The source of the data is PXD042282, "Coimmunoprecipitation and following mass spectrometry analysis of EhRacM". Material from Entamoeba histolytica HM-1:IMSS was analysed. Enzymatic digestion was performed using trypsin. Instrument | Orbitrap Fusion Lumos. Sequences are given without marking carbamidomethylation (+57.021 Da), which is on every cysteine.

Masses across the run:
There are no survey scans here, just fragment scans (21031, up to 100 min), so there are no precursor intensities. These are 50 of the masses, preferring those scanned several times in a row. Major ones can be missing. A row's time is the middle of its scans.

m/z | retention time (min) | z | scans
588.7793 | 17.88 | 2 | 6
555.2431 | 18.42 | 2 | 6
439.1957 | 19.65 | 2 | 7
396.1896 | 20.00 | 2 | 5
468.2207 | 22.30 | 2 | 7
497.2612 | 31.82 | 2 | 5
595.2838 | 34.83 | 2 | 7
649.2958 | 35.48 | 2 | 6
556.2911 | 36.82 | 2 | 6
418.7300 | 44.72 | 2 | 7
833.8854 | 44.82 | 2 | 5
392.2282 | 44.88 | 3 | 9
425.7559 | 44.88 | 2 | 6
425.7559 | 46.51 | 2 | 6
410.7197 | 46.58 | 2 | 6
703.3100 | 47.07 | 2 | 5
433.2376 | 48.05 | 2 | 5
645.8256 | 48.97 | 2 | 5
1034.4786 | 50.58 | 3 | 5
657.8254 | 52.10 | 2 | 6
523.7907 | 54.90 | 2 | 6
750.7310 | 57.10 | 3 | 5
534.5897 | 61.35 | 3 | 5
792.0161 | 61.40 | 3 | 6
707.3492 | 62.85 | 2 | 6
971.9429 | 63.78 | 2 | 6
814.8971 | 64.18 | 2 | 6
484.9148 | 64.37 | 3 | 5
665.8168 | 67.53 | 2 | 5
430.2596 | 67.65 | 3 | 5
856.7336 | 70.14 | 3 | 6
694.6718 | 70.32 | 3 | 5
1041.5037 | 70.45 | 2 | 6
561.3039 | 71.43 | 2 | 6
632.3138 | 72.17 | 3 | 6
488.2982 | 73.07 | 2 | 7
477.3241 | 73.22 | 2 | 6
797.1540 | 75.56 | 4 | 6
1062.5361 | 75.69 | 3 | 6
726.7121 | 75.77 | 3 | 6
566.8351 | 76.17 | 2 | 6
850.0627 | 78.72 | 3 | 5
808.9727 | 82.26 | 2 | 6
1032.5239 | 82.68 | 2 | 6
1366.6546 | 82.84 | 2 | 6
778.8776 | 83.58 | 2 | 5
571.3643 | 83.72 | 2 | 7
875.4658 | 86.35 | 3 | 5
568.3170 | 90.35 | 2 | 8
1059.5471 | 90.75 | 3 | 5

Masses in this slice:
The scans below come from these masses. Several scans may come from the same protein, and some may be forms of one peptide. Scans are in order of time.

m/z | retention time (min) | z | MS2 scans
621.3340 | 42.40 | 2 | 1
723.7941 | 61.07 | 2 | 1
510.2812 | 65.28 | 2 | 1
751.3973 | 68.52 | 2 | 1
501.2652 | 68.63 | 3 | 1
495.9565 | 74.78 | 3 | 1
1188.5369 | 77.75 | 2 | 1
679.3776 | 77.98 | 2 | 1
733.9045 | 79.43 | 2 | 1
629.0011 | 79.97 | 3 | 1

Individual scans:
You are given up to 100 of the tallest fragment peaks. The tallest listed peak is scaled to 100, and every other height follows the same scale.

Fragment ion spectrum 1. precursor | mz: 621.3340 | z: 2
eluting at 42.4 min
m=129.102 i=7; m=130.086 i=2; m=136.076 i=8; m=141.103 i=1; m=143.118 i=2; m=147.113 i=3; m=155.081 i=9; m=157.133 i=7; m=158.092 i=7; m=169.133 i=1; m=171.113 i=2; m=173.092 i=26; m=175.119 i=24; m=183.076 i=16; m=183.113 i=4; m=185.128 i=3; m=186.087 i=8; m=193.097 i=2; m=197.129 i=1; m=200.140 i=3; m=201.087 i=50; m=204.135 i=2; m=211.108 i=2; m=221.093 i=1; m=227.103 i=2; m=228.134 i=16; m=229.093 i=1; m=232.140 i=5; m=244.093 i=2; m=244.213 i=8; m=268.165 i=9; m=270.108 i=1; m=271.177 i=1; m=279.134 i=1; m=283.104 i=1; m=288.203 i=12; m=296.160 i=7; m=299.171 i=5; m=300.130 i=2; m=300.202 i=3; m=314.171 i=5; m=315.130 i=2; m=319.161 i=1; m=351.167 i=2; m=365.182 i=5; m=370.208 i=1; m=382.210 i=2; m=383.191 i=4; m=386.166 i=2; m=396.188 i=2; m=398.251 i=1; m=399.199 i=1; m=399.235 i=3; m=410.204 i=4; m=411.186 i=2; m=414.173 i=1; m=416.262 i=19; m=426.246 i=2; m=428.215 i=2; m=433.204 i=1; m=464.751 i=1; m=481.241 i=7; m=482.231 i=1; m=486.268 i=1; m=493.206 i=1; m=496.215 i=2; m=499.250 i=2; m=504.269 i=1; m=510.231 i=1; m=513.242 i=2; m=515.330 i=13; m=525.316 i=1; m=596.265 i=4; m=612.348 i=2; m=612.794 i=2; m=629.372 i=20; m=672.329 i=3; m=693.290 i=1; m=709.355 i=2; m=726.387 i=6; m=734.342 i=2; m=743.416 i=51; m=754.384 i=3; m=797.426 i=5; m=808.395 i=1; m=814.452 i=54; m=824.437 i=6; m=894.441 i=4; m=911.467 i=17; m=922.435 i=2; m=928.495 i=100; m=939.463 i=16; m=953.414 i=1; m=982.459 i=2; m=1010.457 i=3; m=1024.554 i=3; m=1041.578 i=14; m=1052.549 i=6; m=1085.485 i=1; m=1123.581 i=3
Assignments:
175.119  y1 +R
288.203  y2 +I
416.262  y3 +Q
515.330  y4 +V
629.372  y5 +N
743.416  y6 +N
814.452  y7 +A
928.495  y8 +N
464.751  y8(2+)
1041.578  y9 +I
201.087  b2 +EA
314.171  b3 +I
428.215  b4 +N
499.250  b5 +A
158.092  y1-NH3
271.177  y2-NH3
398.251  y3-H2O
399.235  y3-NH3
612.348  y5-NH3
726.387  y6-NH3
797.426  y7-NH3
911.467  y8-NH3
1024.554  y9-NH3
183.076  b2-H2O
296.160  b3-H2O
410.204  b4-H2O
411.186  b4-NH3
481.241  b5-H2O
596.265  b6-NH3
808.395  b8-H2O
173.092  a2
157.133  int. AI-CO
185.128  int. AI
186.087  int. NA
200.140  int. IN-CO
228.134  int. IN
229.093  int. NN
299.171  int. AIN
300.130  int. NAN
370.208  int. AINA
399.199  int. ANNV
414.173  int. NANN
Suggested sequence: EAINANNVQIR
Match confidence: 99%
From: AP-1 complex subunit mu-2, putative (EHI_124460, A0A8U0WP62)

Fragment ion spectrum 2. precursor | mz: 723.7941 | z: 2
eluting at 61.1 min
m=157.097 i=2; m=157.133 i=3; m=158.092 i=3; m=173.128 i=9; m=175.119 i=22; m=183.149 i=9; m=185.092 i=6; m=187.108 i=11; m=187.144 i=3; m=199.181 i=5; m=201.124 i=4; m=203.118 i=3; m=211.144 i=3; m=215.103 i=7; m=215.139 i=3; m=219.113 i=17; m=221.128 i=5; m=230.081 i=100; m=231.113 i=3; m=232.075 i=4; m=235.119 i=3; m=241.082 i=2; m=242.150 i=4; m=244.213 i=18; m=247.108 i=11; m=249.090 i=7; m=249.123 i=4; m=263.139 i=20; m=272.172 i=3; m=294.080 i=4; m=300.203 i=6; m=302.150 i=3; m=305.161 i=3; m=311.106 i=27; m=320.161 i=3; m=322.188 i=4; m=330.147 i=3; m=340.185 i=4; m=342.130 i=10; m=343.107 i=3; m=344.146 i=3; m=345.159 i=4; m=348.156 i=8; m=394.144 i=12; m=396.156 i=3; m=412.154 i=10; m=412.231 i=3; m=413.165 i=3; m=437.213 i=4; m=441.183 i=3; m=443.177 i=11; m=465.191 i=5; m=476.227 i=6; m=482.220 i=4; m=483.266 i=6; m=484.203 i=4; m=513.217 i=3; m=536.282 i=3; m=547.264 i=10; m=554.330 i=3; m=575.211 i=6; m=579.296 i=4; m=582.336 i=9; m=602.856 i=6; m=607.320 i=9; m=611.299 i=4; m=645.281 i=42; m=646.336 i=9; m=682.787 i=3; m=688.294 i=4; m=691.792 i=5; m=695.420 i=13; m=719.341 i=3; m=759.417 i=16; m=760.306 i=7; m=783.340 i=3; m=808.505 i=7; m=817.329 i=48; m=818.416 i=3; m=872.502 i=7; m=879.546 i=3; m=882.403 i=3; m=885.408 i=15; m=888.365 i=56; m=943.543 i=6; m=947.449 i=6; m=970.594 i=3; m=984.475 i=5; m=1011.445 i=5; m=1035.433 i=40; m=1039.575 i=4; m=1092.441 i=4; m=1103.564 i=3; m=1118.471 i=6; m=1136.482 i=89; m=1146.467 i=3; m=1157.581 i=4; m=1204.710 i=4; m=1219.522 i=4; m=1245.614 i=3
Assignments:
175.119  y1 +R
322.188  y2 +F
482.220  y3 +C
645.281  y4 +Y
760.306  y5 +D
817.329  y6 +G
888.365  y7 +A
1035.433  y8 +F
1136.482  y9 +T
311.106  b2 +YM(+15.99)
412.154  b3 +T
158.092  y1-NH3
305.161  y2-NH3
465.191  y3-NH3
1118.471  y9-H2O
1219.522  y10-CH4SO
247.108  b2-CH4SO
348.156  b3-CH4SO
394.144  b3-H2O
691.792  precursor-CH4SO(2+)
219.113  int. FA
221.128  int. TF-CO
231.113  int. TF-H2O
249.090  int. M(+15.99)T
249.123  int. TF
302.150  int. TFA-H2O
320.161  int. TFA
396.156  int. M(+15.99)TF
Suggested sequence: YM(+15.99)TFAGDYCFR
Match confidence: 99%
From: AP-1 complex subunit mu-2, putative (EHI_124460, A0A8U0WP62)
Another precursor seems to contribute: DVECAILVAGM(+15.99)PR [z=2] - b2 215.103, y2 272.172, b3 344.146, y4 476.227, y5 547.264, b5 575.211, y6 646.336, b6 688.294, y7 759.417, y8 872.502, y9 943.543, y10 1103.564

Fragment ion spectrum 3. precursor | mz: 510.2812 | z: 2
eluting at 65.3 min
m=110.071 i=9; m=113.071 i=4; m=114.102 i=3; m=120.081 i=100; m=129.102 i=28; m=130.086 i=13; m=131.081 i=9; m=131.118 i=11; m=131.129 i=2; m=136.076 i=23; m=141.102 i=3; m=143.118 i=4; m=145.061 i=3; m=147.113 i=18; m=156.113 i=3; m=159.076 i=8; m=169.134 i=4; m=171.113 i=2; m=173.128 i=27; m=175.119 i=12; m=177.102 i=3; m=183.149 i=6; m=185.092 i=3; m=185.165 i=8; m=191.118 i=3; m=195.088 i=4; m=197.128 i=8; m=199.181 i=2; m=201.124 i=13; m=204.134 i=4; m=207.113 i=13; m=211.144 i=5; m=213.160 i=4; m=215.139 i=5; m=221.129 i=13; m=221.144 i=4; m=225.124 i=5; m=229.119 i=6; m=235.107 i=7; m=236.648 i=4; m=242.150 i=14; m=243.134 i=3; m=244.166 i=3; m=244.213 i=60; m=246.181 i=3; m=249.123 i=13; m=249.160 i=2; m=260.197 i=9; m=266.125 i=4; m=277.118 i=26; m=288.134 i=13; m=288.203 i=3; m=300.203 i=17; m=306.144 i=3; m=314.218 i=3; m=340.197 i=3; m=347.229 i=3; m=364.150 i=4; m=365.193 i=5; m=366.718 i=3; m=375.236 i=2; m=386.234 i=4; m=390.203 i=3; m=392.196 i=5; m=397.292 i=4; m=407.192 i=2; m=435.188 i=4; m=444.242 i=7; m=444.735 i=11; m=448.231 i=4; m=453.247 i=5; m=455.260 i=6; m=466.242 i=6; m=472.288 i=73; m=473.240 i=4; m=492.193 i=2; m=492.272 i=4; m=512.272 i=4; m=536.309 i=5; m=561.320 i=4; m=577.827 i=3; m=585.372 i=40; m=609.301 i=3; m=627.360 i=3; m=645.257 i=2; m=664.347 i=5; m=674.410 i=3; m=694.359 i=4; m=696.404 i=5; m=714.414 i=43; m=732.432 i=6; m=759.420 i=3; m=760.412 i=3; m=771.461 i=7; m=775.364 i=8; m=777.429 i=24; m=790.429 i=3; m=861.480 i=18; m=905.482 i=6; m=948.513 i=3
Assignments:
175.119  y1 +R
288.203  y2 +I
375.236  y3 +S
472.288  y4 +P
236.648  y4(2+)
585.372  y5 +L
714.414  y6 +E
861.480  y7 +F
948.513  y8 +S
159.076  b2 +AS
306.144  b3 +F
435.188  b4 +E
455.260  y4-NH3
696.404  y6-H2O
288.134  b3-H2O
131.081  a2
407.192  a4
364.150  int. SFE
390.203  int. FEL
120.081  immonium F
Suggested sequence: ASFELPSIR
Match confidence: 99%
From: AP-1 complex subunit mu-2, putative (EHI_124460, A0A8U0WP62)

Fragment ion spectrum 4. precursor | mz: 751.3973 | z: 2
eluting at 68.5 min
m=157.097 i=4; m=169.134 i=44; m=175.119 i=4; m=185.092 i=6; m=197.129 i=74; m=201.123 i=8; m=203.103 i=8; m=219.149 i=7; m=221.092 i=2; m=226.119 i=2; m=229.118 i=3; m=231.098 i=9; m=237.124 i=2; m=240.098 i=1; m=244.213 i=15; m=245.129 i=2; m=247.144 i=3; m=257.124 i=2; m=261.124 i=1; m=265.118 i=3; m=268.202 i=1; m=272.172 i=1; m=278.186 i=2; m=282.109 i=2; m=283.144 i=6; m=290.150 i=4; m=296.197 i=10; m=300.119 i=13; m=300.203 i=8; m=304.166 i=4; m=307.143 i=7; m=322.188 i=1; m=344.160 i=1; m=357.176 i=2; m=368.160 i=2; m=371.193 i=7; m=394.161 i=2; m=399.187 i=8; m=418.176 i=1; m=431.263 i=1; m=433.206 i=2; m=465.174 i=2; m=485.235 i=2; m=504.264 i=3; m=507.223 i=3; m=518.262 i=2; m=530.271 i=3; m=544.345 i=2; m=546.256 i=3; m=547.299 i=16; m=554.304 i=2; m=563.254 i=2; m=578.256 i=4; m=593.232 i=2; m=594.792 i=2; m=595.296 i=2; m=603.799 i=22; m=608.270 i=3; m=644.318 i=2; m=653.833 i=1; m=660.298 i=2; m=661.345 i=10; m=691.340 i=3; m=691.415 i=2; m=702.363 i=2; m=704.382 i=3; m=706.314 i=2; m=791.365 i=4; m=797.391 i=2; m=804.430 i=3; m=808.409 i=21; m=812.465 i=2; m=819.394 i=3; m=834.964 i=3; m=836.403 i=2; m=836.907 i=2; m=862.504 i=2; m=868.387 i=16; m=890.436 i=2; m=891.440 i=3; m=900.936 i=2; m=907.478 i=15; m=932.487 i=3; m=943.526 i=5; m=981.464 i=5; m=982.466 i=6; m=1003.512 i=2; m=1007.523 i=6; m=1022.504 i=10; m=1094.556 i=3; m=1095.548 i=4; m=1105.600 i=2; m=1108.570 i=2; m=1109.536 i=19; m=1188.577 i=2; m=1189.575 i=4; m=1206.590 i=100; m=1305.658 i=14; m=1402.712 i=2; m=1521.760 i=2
Assignments:
175.119  y1 +R
322.188  y2 +F
547.299  y4 +PQ
661.345  y5 +N
808.409  y6 +F
907.478  y7 +V
1022.504  y8 +D
1109.536  y9 +S
1206.590  y10 +P
603.799  y10(2+)
1305.658  y11 +V
1402.712  y12 +P
197.129  b2 +VP
296.197  b3 +V
530.271  y4-NH3
644.318  y5-NH3
1188.577  y10-H2O
594.792  y10-H2O(2+)
278.186  b3-H2O
169.134  a2
268.202  a3
157.097  int. PS-CO
185.092  int. PS
219.149  int. VF-CO
226.119  int. PQ
247.144  int. VF
282.109  int. PSD-H2O
300.119  int. PSD
399.187  int. VPSD
546.256  int. PSDVF
660.298  int. PSDVFN
595.296  y10-H2O(2+) M+1
Suggested sequence: VPVPSDVFNPQFR
Match confidence: 99%
From: AP-1 complex subunit mu-2, putative (EHI_124460, A0A8U0WP62)

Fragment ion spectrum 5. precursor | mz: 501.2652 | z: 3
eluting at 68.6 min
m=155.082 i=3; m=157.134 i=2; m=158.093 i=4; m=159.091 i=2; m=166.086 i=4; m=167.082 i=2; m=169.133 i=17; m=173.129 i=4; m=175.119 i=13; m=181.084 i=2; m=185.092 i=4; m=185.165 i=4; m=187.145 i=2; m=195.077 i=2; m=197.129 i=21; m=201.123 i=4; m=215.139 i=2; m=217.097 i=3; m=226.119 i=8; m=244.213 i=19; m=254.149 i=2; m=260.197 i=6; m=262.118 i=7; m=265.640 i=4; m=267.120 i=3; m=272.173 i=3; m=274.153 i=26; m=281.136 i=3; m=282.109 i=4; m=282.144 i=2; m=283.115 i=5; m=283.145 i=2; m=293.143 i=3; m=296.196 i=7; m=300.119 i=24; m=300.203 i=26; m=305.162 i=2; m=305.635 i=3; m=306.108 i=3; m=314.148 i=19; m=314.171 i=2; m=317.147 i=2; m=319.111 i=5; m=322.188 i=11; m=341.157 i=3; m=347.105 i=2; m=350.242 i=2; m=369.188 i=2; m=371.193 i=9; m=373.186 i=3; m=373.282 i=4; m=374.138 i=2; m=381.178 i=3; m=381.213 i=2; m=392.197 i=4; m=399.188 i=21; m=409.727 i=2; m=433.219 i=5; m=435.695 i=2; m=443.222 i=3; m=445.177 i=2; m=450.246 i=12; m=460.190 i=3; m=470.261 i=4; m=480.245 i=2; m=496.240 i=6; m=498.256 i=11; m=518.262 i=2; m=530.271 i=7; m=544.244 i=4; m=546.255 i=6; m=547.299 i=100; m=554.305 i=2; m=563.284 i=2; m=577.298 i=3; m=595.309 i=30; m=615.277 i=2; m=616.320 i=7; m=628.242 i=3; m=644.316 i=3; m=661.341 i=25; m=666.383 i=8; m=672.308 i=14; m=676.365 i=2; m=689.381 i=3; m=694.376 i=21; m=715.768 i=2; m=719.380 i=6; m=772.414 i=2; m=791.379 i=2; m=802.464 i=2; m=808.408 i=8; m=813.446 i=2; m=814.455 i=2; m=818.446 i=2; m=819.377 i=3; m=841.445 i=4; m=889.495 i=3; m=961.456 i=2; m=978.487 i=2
The same neutral mass as scan 4, in a different charge state and at about the same time. Shared peaks include scan 4's b2, b3, y1, y2, y4, y5 and y6.
Assignments:
175.119  y1 +R
322.188  y2 +F
450.246  y3 +Q
547.299  y4 +P
274.153  y4(2+)
661.341  y5 +N
808.408  y6 +F
197.129  b2 +VP
296.196  b3 +V
595.309  b6 +PSD
694.376  b7 +V
841.445  b8 +F
158.093  y1-NH3
305.162  y2-NH3
433.219  y3-NH3
530.271  y4-NH3
265.640  y4-NH3(2+)
644.316  y5-NH3
791.379  y6-NH3
577.298  b6-H2O
676.365  b7-H2O
169.133  a2
666.383  a7
813.446  a8
167.082  int. PS-H2O
185.092  int. PS
226.119  int. PQ
262.118  int. FN
282.109  int. PSD-H2O
300.119  int. PSD
373.186  int. PQF
381.213  int. PVPS
399.188  int. VPSD
496.240  int. PVPSD
546.255  int. PSDVF
Suggested sequence: VPVPSDVFNPQFR
Match confidence: 99%
From: AP-1 complex subunit mu-2, putative (EHI_124460, A0A8U0WP62)

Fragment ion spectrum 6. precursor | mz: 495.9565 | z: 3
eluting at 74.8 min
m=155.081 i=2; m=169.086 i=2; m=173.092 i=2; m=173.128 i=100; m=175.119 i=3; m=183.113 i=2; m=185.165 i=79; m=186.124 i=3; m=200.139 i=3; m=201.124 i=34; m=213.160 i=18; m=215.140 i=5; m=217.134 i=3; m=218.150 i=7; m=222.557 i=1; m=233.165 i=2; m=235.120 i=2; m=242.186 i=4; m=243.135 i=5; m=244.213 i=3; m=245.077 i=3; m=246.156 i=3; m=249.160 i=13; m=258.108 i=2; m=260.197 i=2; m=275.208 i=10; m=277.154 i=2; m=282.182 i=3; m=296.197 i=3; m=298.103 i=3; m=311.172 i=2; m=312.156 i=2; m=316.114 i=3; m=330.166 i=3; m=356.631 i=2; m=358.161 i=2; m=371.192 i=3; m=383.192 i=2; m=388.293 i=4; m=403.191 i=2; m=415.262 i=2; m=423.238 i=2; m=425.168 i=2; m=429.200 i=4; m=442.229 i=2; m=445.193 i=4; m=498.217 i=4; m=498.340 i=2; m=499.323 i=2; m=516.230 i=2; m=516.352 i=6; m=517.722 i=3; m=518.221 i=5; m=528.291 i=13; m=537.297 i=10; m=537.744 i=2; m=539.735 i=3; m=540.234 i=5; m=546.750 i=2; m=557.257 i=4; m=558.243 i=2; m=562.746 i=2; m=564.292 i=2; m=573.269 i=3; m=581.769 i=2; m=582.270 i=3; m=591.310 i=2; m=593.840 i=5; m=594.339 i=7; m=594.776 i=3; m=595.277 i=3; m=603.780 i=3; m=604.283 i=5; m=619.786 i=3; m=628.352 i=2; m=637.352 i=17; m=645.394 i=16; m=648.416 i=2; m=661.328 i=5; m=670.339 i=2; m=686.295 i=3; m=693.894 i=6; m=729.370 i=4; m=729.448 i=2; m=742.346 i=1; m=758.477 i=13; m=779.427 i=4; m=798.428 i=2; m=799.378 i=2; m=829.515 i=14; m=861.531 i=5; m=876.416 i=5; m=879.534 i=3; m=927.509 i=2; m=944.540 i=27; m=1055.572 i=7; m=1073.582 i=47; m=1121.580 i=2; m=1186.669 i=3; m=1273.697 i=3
Assignments:
275.208  y2 +KK
388.293  y3 +L
516.352  y4 +Q
645.394  y5 +E
758.477  y6 +L
829.515  y7 +A
415.262  y7(2+)
944.540  y8 +D
1073.582  y9 +E
537.297  y9(2+)
1186.669  y10 +I
593.840  y10(2+)
1273.697  y11 +S
637.352  y11(2+)
693.894  y12(2+) +I
213.160  b2 +VI
498.340  y4-H2O
499.323  y4-NH3
927.509  y8-NH3
1055.572  y9-H2O
528.291  y9-H2O(2+)
628.352  y11-H2O(2+)
282.182  b3-H2O
185.165  a2
173.128  int. IS-CO
183.113  int. IS-H2O
201.124  int. IS
215.140  int. IE-CO
242.186  int. LK
243.135  int. IE
245.077  int. ED
258.108  int. EQ
298.103  int. EDA-H2O
312.156  int. SIE-H2O
316.114  int. EDA
330.166  int. SIE
358.161  int. IED
371.192  int. LEQ
429.200  int. IEDA
442.229  int. ALEQ
445.193  int. SIED
594.339  y10(2+) M+1
Suggested sequence: VISIEDALEQLKK
Match confidence: 99%
From: UEV domain-containing protein (EHI_135460, C4M9S4)

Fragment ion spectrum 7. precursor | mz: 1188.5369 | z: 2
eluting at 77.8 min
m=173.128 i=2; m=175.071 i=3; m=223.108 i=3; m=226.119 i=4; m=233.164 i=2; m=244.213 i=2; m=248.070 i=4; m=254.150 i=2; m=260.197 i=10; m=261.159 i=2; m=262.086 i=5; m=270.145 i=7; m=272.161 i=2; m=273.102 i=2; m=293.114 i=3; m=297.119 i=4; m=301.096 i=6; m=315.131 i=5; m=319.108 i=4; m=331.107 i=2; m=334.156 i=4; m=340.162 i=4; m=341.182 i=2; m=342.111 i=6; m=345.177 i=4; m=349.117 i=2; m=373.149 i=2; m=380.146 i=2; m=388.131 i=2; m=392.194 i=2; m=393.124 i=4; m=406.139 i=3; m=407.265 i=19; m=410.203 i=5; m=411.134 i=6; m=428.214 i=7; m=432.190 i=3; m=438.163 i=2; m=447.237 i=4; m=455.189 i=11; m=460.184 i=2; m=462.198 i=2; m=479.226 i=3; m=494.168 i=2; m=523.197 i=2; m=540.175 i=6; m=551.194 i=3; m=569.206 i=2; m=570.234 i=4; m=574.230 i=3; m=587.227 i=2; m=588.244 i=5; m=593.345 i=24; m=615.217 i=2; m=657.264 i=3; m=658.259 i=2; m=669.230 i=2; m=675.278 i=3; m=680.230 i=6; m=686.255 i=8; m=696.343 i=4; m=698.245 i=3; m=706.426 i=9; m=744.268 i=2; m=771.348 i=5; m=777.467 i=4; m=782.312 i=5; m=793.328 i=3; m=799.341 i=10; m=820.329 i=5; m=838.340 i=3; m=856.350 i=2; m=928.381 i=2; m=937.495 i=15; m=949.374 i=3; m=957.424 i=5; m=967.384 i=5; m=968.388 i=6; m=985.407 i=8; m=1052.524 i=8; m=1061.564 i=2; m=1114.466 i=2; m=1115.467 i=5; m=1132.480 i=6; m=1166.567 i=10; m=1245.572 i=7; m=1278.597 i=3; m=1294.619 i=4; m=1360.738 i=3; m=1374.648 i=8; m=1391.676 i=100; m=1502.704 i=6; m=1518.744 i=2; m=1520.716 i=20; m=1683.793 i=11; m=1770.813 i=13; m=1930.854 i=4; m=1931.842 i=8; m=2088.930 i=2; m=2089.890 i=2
Assignments:
260.197  y2 +IK
407.265  y3 +F
593.345  y4 +W
706.426  y5 +L
777.467  y6 +A
937.495  y7 +C
1052.524  y8 +D
1166.567  y9 +N
1294.619  y10 +Q
1391.676  y11 +P
696.343  y11(2+)
1520.716  y12 +E
1683.793  y13 +Y
1770.813  y14 +S
1930.854  y15 +C
2088.930  y17 +GT
175.071  b2 +SS
345.177  b4 +IG
856.350  b8
1374.648  y11-NH3
1502.704  y12-H2O
270.145  b3-H2O
428.214  b5-H2O
588.244  b6-H2O
675.278  b7-H2O
838.340  b8-H2O
967.384  b9-H2O
226.119  int. PQ
233.164  int. FI-CO
248.070  int. CS
254.150  int. IGT-H2O
261.159  int. FI
262.086  int. TC
272.161  int. IGT
293.114  int. YE
301.096  int. GTC-H2O
319.108  int. GTC
331.107  int. TCS-H2O
334.156  int. WF
340.162  int. PQN
349.117  int. TCS
380.146  int. SYE
393.124  int. CSY-H2O
406.139  int. GTCS
411.134  int. CSY
432.190  int. IGTC
447.237  int. LWF
455.189  int. PQND
460.184  int. DCAL
540.175  int. CSYE
615.217  int. PQNDC
686.255  int. PQNDCA
1931.842  y15 M+1
Suggested sequence: SSIGTCSYEPQNDCALWFIK
Match confidence: 99%
From: AP-1 complex subunit mu-2, putative (EHI_124460, A0A8U0WP62)

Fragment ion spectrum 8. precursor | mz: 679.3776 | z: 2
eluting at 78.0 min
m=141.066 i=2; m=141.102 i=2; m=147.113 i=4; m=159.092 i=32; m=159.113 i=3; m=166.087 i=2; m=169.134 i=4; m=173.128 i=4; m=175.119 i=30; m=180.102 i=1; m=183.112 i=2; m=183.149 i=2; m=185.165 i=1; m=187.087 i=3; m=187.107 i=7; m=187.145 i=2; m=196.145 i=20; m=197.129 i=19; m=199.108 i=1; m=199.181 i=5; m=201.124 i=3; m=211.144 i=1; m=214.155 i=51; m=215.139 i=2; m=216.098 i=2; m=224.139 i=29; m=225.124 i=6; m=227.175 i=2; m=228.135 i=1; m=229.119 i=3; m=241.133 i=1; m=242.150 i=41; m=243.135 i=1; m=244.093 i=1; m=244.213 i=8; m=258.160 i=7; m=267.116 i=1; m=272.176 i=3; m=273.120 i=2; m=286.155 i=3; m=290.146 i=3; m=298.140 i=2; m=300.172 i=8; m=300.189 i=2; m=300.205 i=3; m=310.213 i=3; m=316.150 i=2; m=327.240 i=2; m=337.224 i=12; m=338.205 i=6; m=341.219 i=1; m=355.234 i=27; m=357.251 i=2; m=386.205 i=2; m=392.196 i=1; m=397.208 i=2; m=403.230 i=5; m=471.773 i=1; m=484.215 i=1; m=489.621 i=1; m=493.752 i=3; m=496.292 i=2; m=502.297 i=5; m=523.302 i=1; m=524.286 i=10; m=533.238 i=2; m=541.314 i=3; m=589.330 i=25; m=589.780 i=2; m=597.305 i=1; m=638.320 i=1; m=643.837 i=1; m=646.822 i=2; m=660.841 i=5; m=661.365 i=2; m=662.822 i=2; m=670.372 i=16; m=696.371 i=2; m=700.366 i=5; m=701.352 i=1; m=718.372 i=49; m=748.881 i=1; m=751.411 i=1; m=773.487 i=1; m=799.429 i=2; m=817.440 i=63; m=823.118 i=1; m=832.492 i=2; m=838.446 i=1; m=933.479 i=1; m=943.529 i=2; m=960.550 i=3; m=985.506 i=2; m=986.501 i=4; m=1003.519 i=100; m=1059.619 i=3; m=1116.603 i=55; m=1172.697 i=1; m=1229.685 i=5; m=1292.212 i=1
Assignments:
175.119  y1 +R
290.146  y2 +D
403.230  y3 +I
502.297  y4 +V
589.330  y5 +S
718.372  y6 +E
817.440  y7 +V
1003.519  y8 +W
1116.603  y9 +I
1229.685  y10 +L
242.150  b2 +QL
355.234  b3 +I
541.314  b4 +W
273.120  y2-NH3
386.205  y3-NH3
700.366  y6-H2O
701.352  y6-NH3
799.429  y7-H2O
985.506  y8-H2O
986.501  y8-NH3
493.752  y8-NH3(2+)
224.139  b2-H2O
225.124  b2-NH3
337.224  b3-H2O
338.205  b3-NH3
523.302  b4-H2O
524.286  b4-NH3
751.411  b6-H2O
838.446  b7-H2O
214.155  a2
327.240  a3
670.372  precursor-H2O(2+)
159.113  int. SV-CO
187.107  int. SV
199.181  int. LI-CO
201.124  int. VE-CO
227.175  int. LI
229.119  int. VE
258.160  int. WV-CO
272.176  int. IW-CO
286.155  int. WV
298.140  int. VES-H2O
300.172  int. IW
300.189  int. SVI
316.150  int. VES
159.092  immonium W
Suggested sequence: QLIWVESVIDR
Match confidence: 99%
From: AP-1 complex subunit mu-2, putative (EHI_124460, A0A8U0WP62)

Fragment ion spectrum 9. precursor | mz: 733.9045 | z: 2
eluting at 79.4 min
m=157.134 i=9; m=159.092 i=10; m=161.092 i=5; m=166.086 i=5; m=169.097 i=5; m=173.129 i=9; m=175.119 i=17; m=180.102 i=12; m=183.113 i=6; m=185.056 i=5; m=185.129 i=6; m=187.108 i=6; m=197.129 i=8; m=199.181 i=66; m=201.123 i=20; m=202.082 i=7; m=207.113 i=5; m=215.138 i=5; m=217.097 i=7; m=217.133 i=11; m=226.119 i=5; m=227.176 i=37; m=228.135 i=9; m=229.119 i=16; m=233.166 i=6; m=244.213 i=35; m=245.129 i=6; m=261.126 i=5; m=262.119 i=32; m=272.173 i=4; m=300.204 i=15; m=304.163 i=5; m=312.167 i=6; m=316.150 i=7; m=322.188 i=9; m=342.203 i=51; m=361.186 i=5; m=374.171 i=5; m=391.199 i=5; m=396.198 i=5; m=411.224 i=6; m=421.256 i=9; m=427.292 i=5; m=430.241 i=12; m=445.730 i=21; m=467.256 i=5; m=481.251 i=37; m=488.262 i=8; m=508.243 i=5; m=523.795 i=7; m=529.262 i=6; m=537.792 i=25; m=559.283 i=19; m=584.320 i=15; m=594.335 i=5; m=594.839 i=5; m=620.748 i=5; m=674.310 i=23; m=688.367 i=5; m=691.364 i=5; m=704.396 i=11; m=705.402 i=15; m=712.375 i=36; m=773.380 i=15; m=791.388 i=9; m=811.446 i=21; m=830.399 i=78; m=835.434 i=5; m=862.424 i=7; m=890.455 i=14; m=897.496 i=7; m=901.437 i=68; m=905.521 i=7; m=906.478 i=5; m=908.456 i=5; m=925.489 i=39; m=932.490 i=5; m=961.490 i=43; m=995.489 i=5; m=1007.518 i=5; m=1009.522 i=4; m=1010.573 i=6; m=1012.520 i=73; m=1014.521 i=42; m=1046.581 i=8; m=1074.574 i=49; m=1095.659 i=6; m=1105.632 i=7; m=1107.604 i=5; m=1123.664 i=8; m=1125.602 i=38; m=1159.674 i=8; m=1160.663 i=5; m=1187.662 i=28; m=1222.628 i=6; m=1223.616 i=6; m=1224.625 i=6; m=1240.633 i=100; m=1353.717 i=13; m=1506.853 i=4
Assignments:
175.119  y1 +R
322.188  y2 +F
421.256  y3 +V
584.320  y4 +Y
712.375  y5 +Q
811.446  y6 +V
925.489  y7 +N
1012.520  y8 +S
1125.602  y9 +L
1240.633  y10 +D
1353.717  y11 +L
227.176  b2 +IL
342.203  b3 +D
908.456  y7-NH3
995.489  y8-NH3
1107.604  y9-H2O
1222.628  y10-H2O
1223.616  y10-NH3
199.181  a2
316.150  int. DLS
391.199  int. VQY
1224.625  y10-NH3 M+1
Suggested sequence: ILDLSNVQYVFR
Match confidence: 99%
From: Leucine-rich repeat containing protein (EHI_124470, C4LZI3)
Another precursor seems to contribute: VM(+15.99)SRPFGVALLIAGVDETGPR [z=3] - y2 272.173, y4 430.241, y5 559.283, y6 674.310, y7 773.380, b7 791.388, y8 830.399, b8 890.455, y9 901.437, b9 961.490, y10 1014.521, b10 1074.574, b11 1187.662

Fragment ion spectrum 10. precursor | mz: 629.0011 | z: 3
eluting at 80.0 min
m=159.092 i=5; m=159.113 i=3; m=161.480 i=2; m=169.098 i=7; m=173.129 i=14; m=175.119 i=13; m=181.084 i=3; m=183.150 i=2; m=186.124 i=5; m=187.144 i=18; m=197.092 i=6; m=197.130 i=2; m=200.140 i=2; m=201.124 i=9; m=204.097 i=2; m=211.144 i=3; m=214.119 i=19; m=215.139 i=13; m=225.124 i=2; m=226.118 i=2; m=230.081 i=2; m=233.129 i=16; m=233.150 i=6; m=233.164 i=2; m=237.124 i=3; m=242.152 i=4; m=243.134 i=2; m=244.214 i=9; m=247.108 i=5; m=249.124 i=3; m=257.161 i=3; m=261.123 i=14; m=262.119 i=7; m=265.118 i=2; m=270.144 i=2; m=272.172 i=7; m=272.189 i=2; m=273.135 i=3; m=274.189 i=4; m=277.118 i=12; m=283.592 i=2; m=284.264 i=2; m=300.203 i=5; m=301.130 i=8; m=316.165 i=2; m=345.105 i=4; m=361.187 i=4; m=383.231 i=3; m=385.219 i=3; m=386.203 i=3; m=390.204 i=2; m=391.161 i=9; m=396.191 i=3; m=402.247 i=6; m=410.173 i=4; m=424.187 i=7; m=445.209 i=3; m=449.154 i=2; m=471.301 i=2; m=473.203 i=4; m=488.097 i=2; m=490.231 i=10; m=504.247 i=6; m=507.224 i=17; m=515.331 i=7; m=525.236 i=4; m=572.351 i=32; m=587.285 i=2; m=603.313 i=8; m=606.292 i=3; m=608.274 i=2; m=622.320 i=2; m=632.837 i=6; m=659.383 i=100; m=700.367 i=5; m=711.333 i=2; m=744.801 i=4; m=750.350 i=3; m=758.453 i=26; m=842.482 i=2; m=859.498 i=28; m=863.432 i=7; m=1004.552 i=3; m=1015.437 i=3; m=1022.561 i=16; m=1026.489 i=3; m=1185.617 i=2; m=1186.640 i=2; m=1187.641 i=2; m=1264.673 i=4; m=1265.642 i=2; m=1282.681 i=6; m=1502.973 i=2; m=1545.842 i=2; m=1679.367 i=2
Assignments:
175.119  y1 +R
274.189  y2 +V
402.247  y3 +Q
515.331  y4 +L
572.351  y5 +G
659.383  y6 +S
758.453  y7 +V
859.498  y8 +T
1022.561  y9 +Y
1185.617  y10 +Y
1282.681  y11 +P
214.119  b2 +VN
361.187  b3 +F
490.231  b4 +E
603.313  b5 +I
700.367  b6 +P
863.432  b7 +Y
1026.489  b8 +Y
257.161  y2-NH3
385.219  y3-NH3
1004.552  y9-H2O
1264.673  y11-H2O
1265.642  y11-NH3
632.837  y11-H2O(2+)
197.092  b2-NH3
473.203  b4-NH3
186.124  a2
173.129  int. TV-CO
183.150  int. IP-CO
201.124  int. TV
211.144  int. IP
215.139  int. EI-CO
225.124  int. EI-H2O
233.129  int. PY-CO
237.124  int. YT-CO
242.152  int. LQ
243.134  int. EI
247.108  int. YT-H2O
249.124  int. FE-CO
261.123  int. PY
262.119  int. NF
265.118  int. YT
277.118  int. FE
386.203  int. SGLQ
390.204  int. FEI
391.161  int. NFE
424.187  int. PYY
504.247  int. NFEI
525.236  int. PYYT
711.333  int. PYYTVS
Suggested sequence: VNFEIPYYTVSGLQVR
Match confidence: 99%
From: AP-1 complex subunit mu-2, putative (EHI_124460, A0A8U0WP62)

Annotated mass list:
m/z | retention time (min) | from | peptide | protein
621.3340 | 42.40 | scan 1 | EAINANNVQIR | AP-1 complex subunit mu-2, putative (A0A8U0WP62)
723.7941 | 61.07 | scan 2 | YM(+15.99)TFAGDYCFR | AP-1 complex subunit mu-2, putative (A0A8U0WP62)
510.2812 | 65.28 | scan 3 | ASFELPSIR | AP-1 complex subunit mu-2, putative (A0A8U0WP62)
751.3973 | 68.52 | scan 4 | VPVPSDVFNPQFR | AP-1 complex subunit mu-2, putative (A0A8U0WP62)
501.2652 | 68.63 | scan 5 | VPVPSDVFNPQFR | AP-1 complex subunit mu-2, putative (A0A8U0WP62)
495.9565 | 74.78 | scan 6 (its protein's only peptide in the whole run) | VISIEDALEQLKK | UEV domain-containing protein (C4M9S4) (rests on one peptide)
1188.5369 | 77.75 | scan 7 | SSIGTCSYEPQNDCALWFIK | AP-1 complex subunit mu-2, putative (A0A8U0WP62)
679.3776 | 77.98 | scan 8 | QLIWVESVIDR | AP-1 complex subunit mu-2, putative (A0A8U0WP62)
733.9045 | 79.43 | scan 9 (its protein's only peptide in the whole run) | ILDLSNVQYVFR | Leucine-rich repeat containing protein (C4LZI3) (rests on one peptide)
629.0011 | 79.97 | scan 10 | VNFEIPYYTVSGLQVR | AP-1 complex subunit mu-2, putative (A0A8U0WP62)

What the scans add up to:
- Scans 1, 2, 3, 4, 5, 7, 8 and 10: 7 peptides of AP-1 complex subunit mu-2, putative (EHI_124460, A0A8U0WP62). These scans cover residues 279-289, 307-350, 362-370, 383-398 and 416-426 of its 427 residues.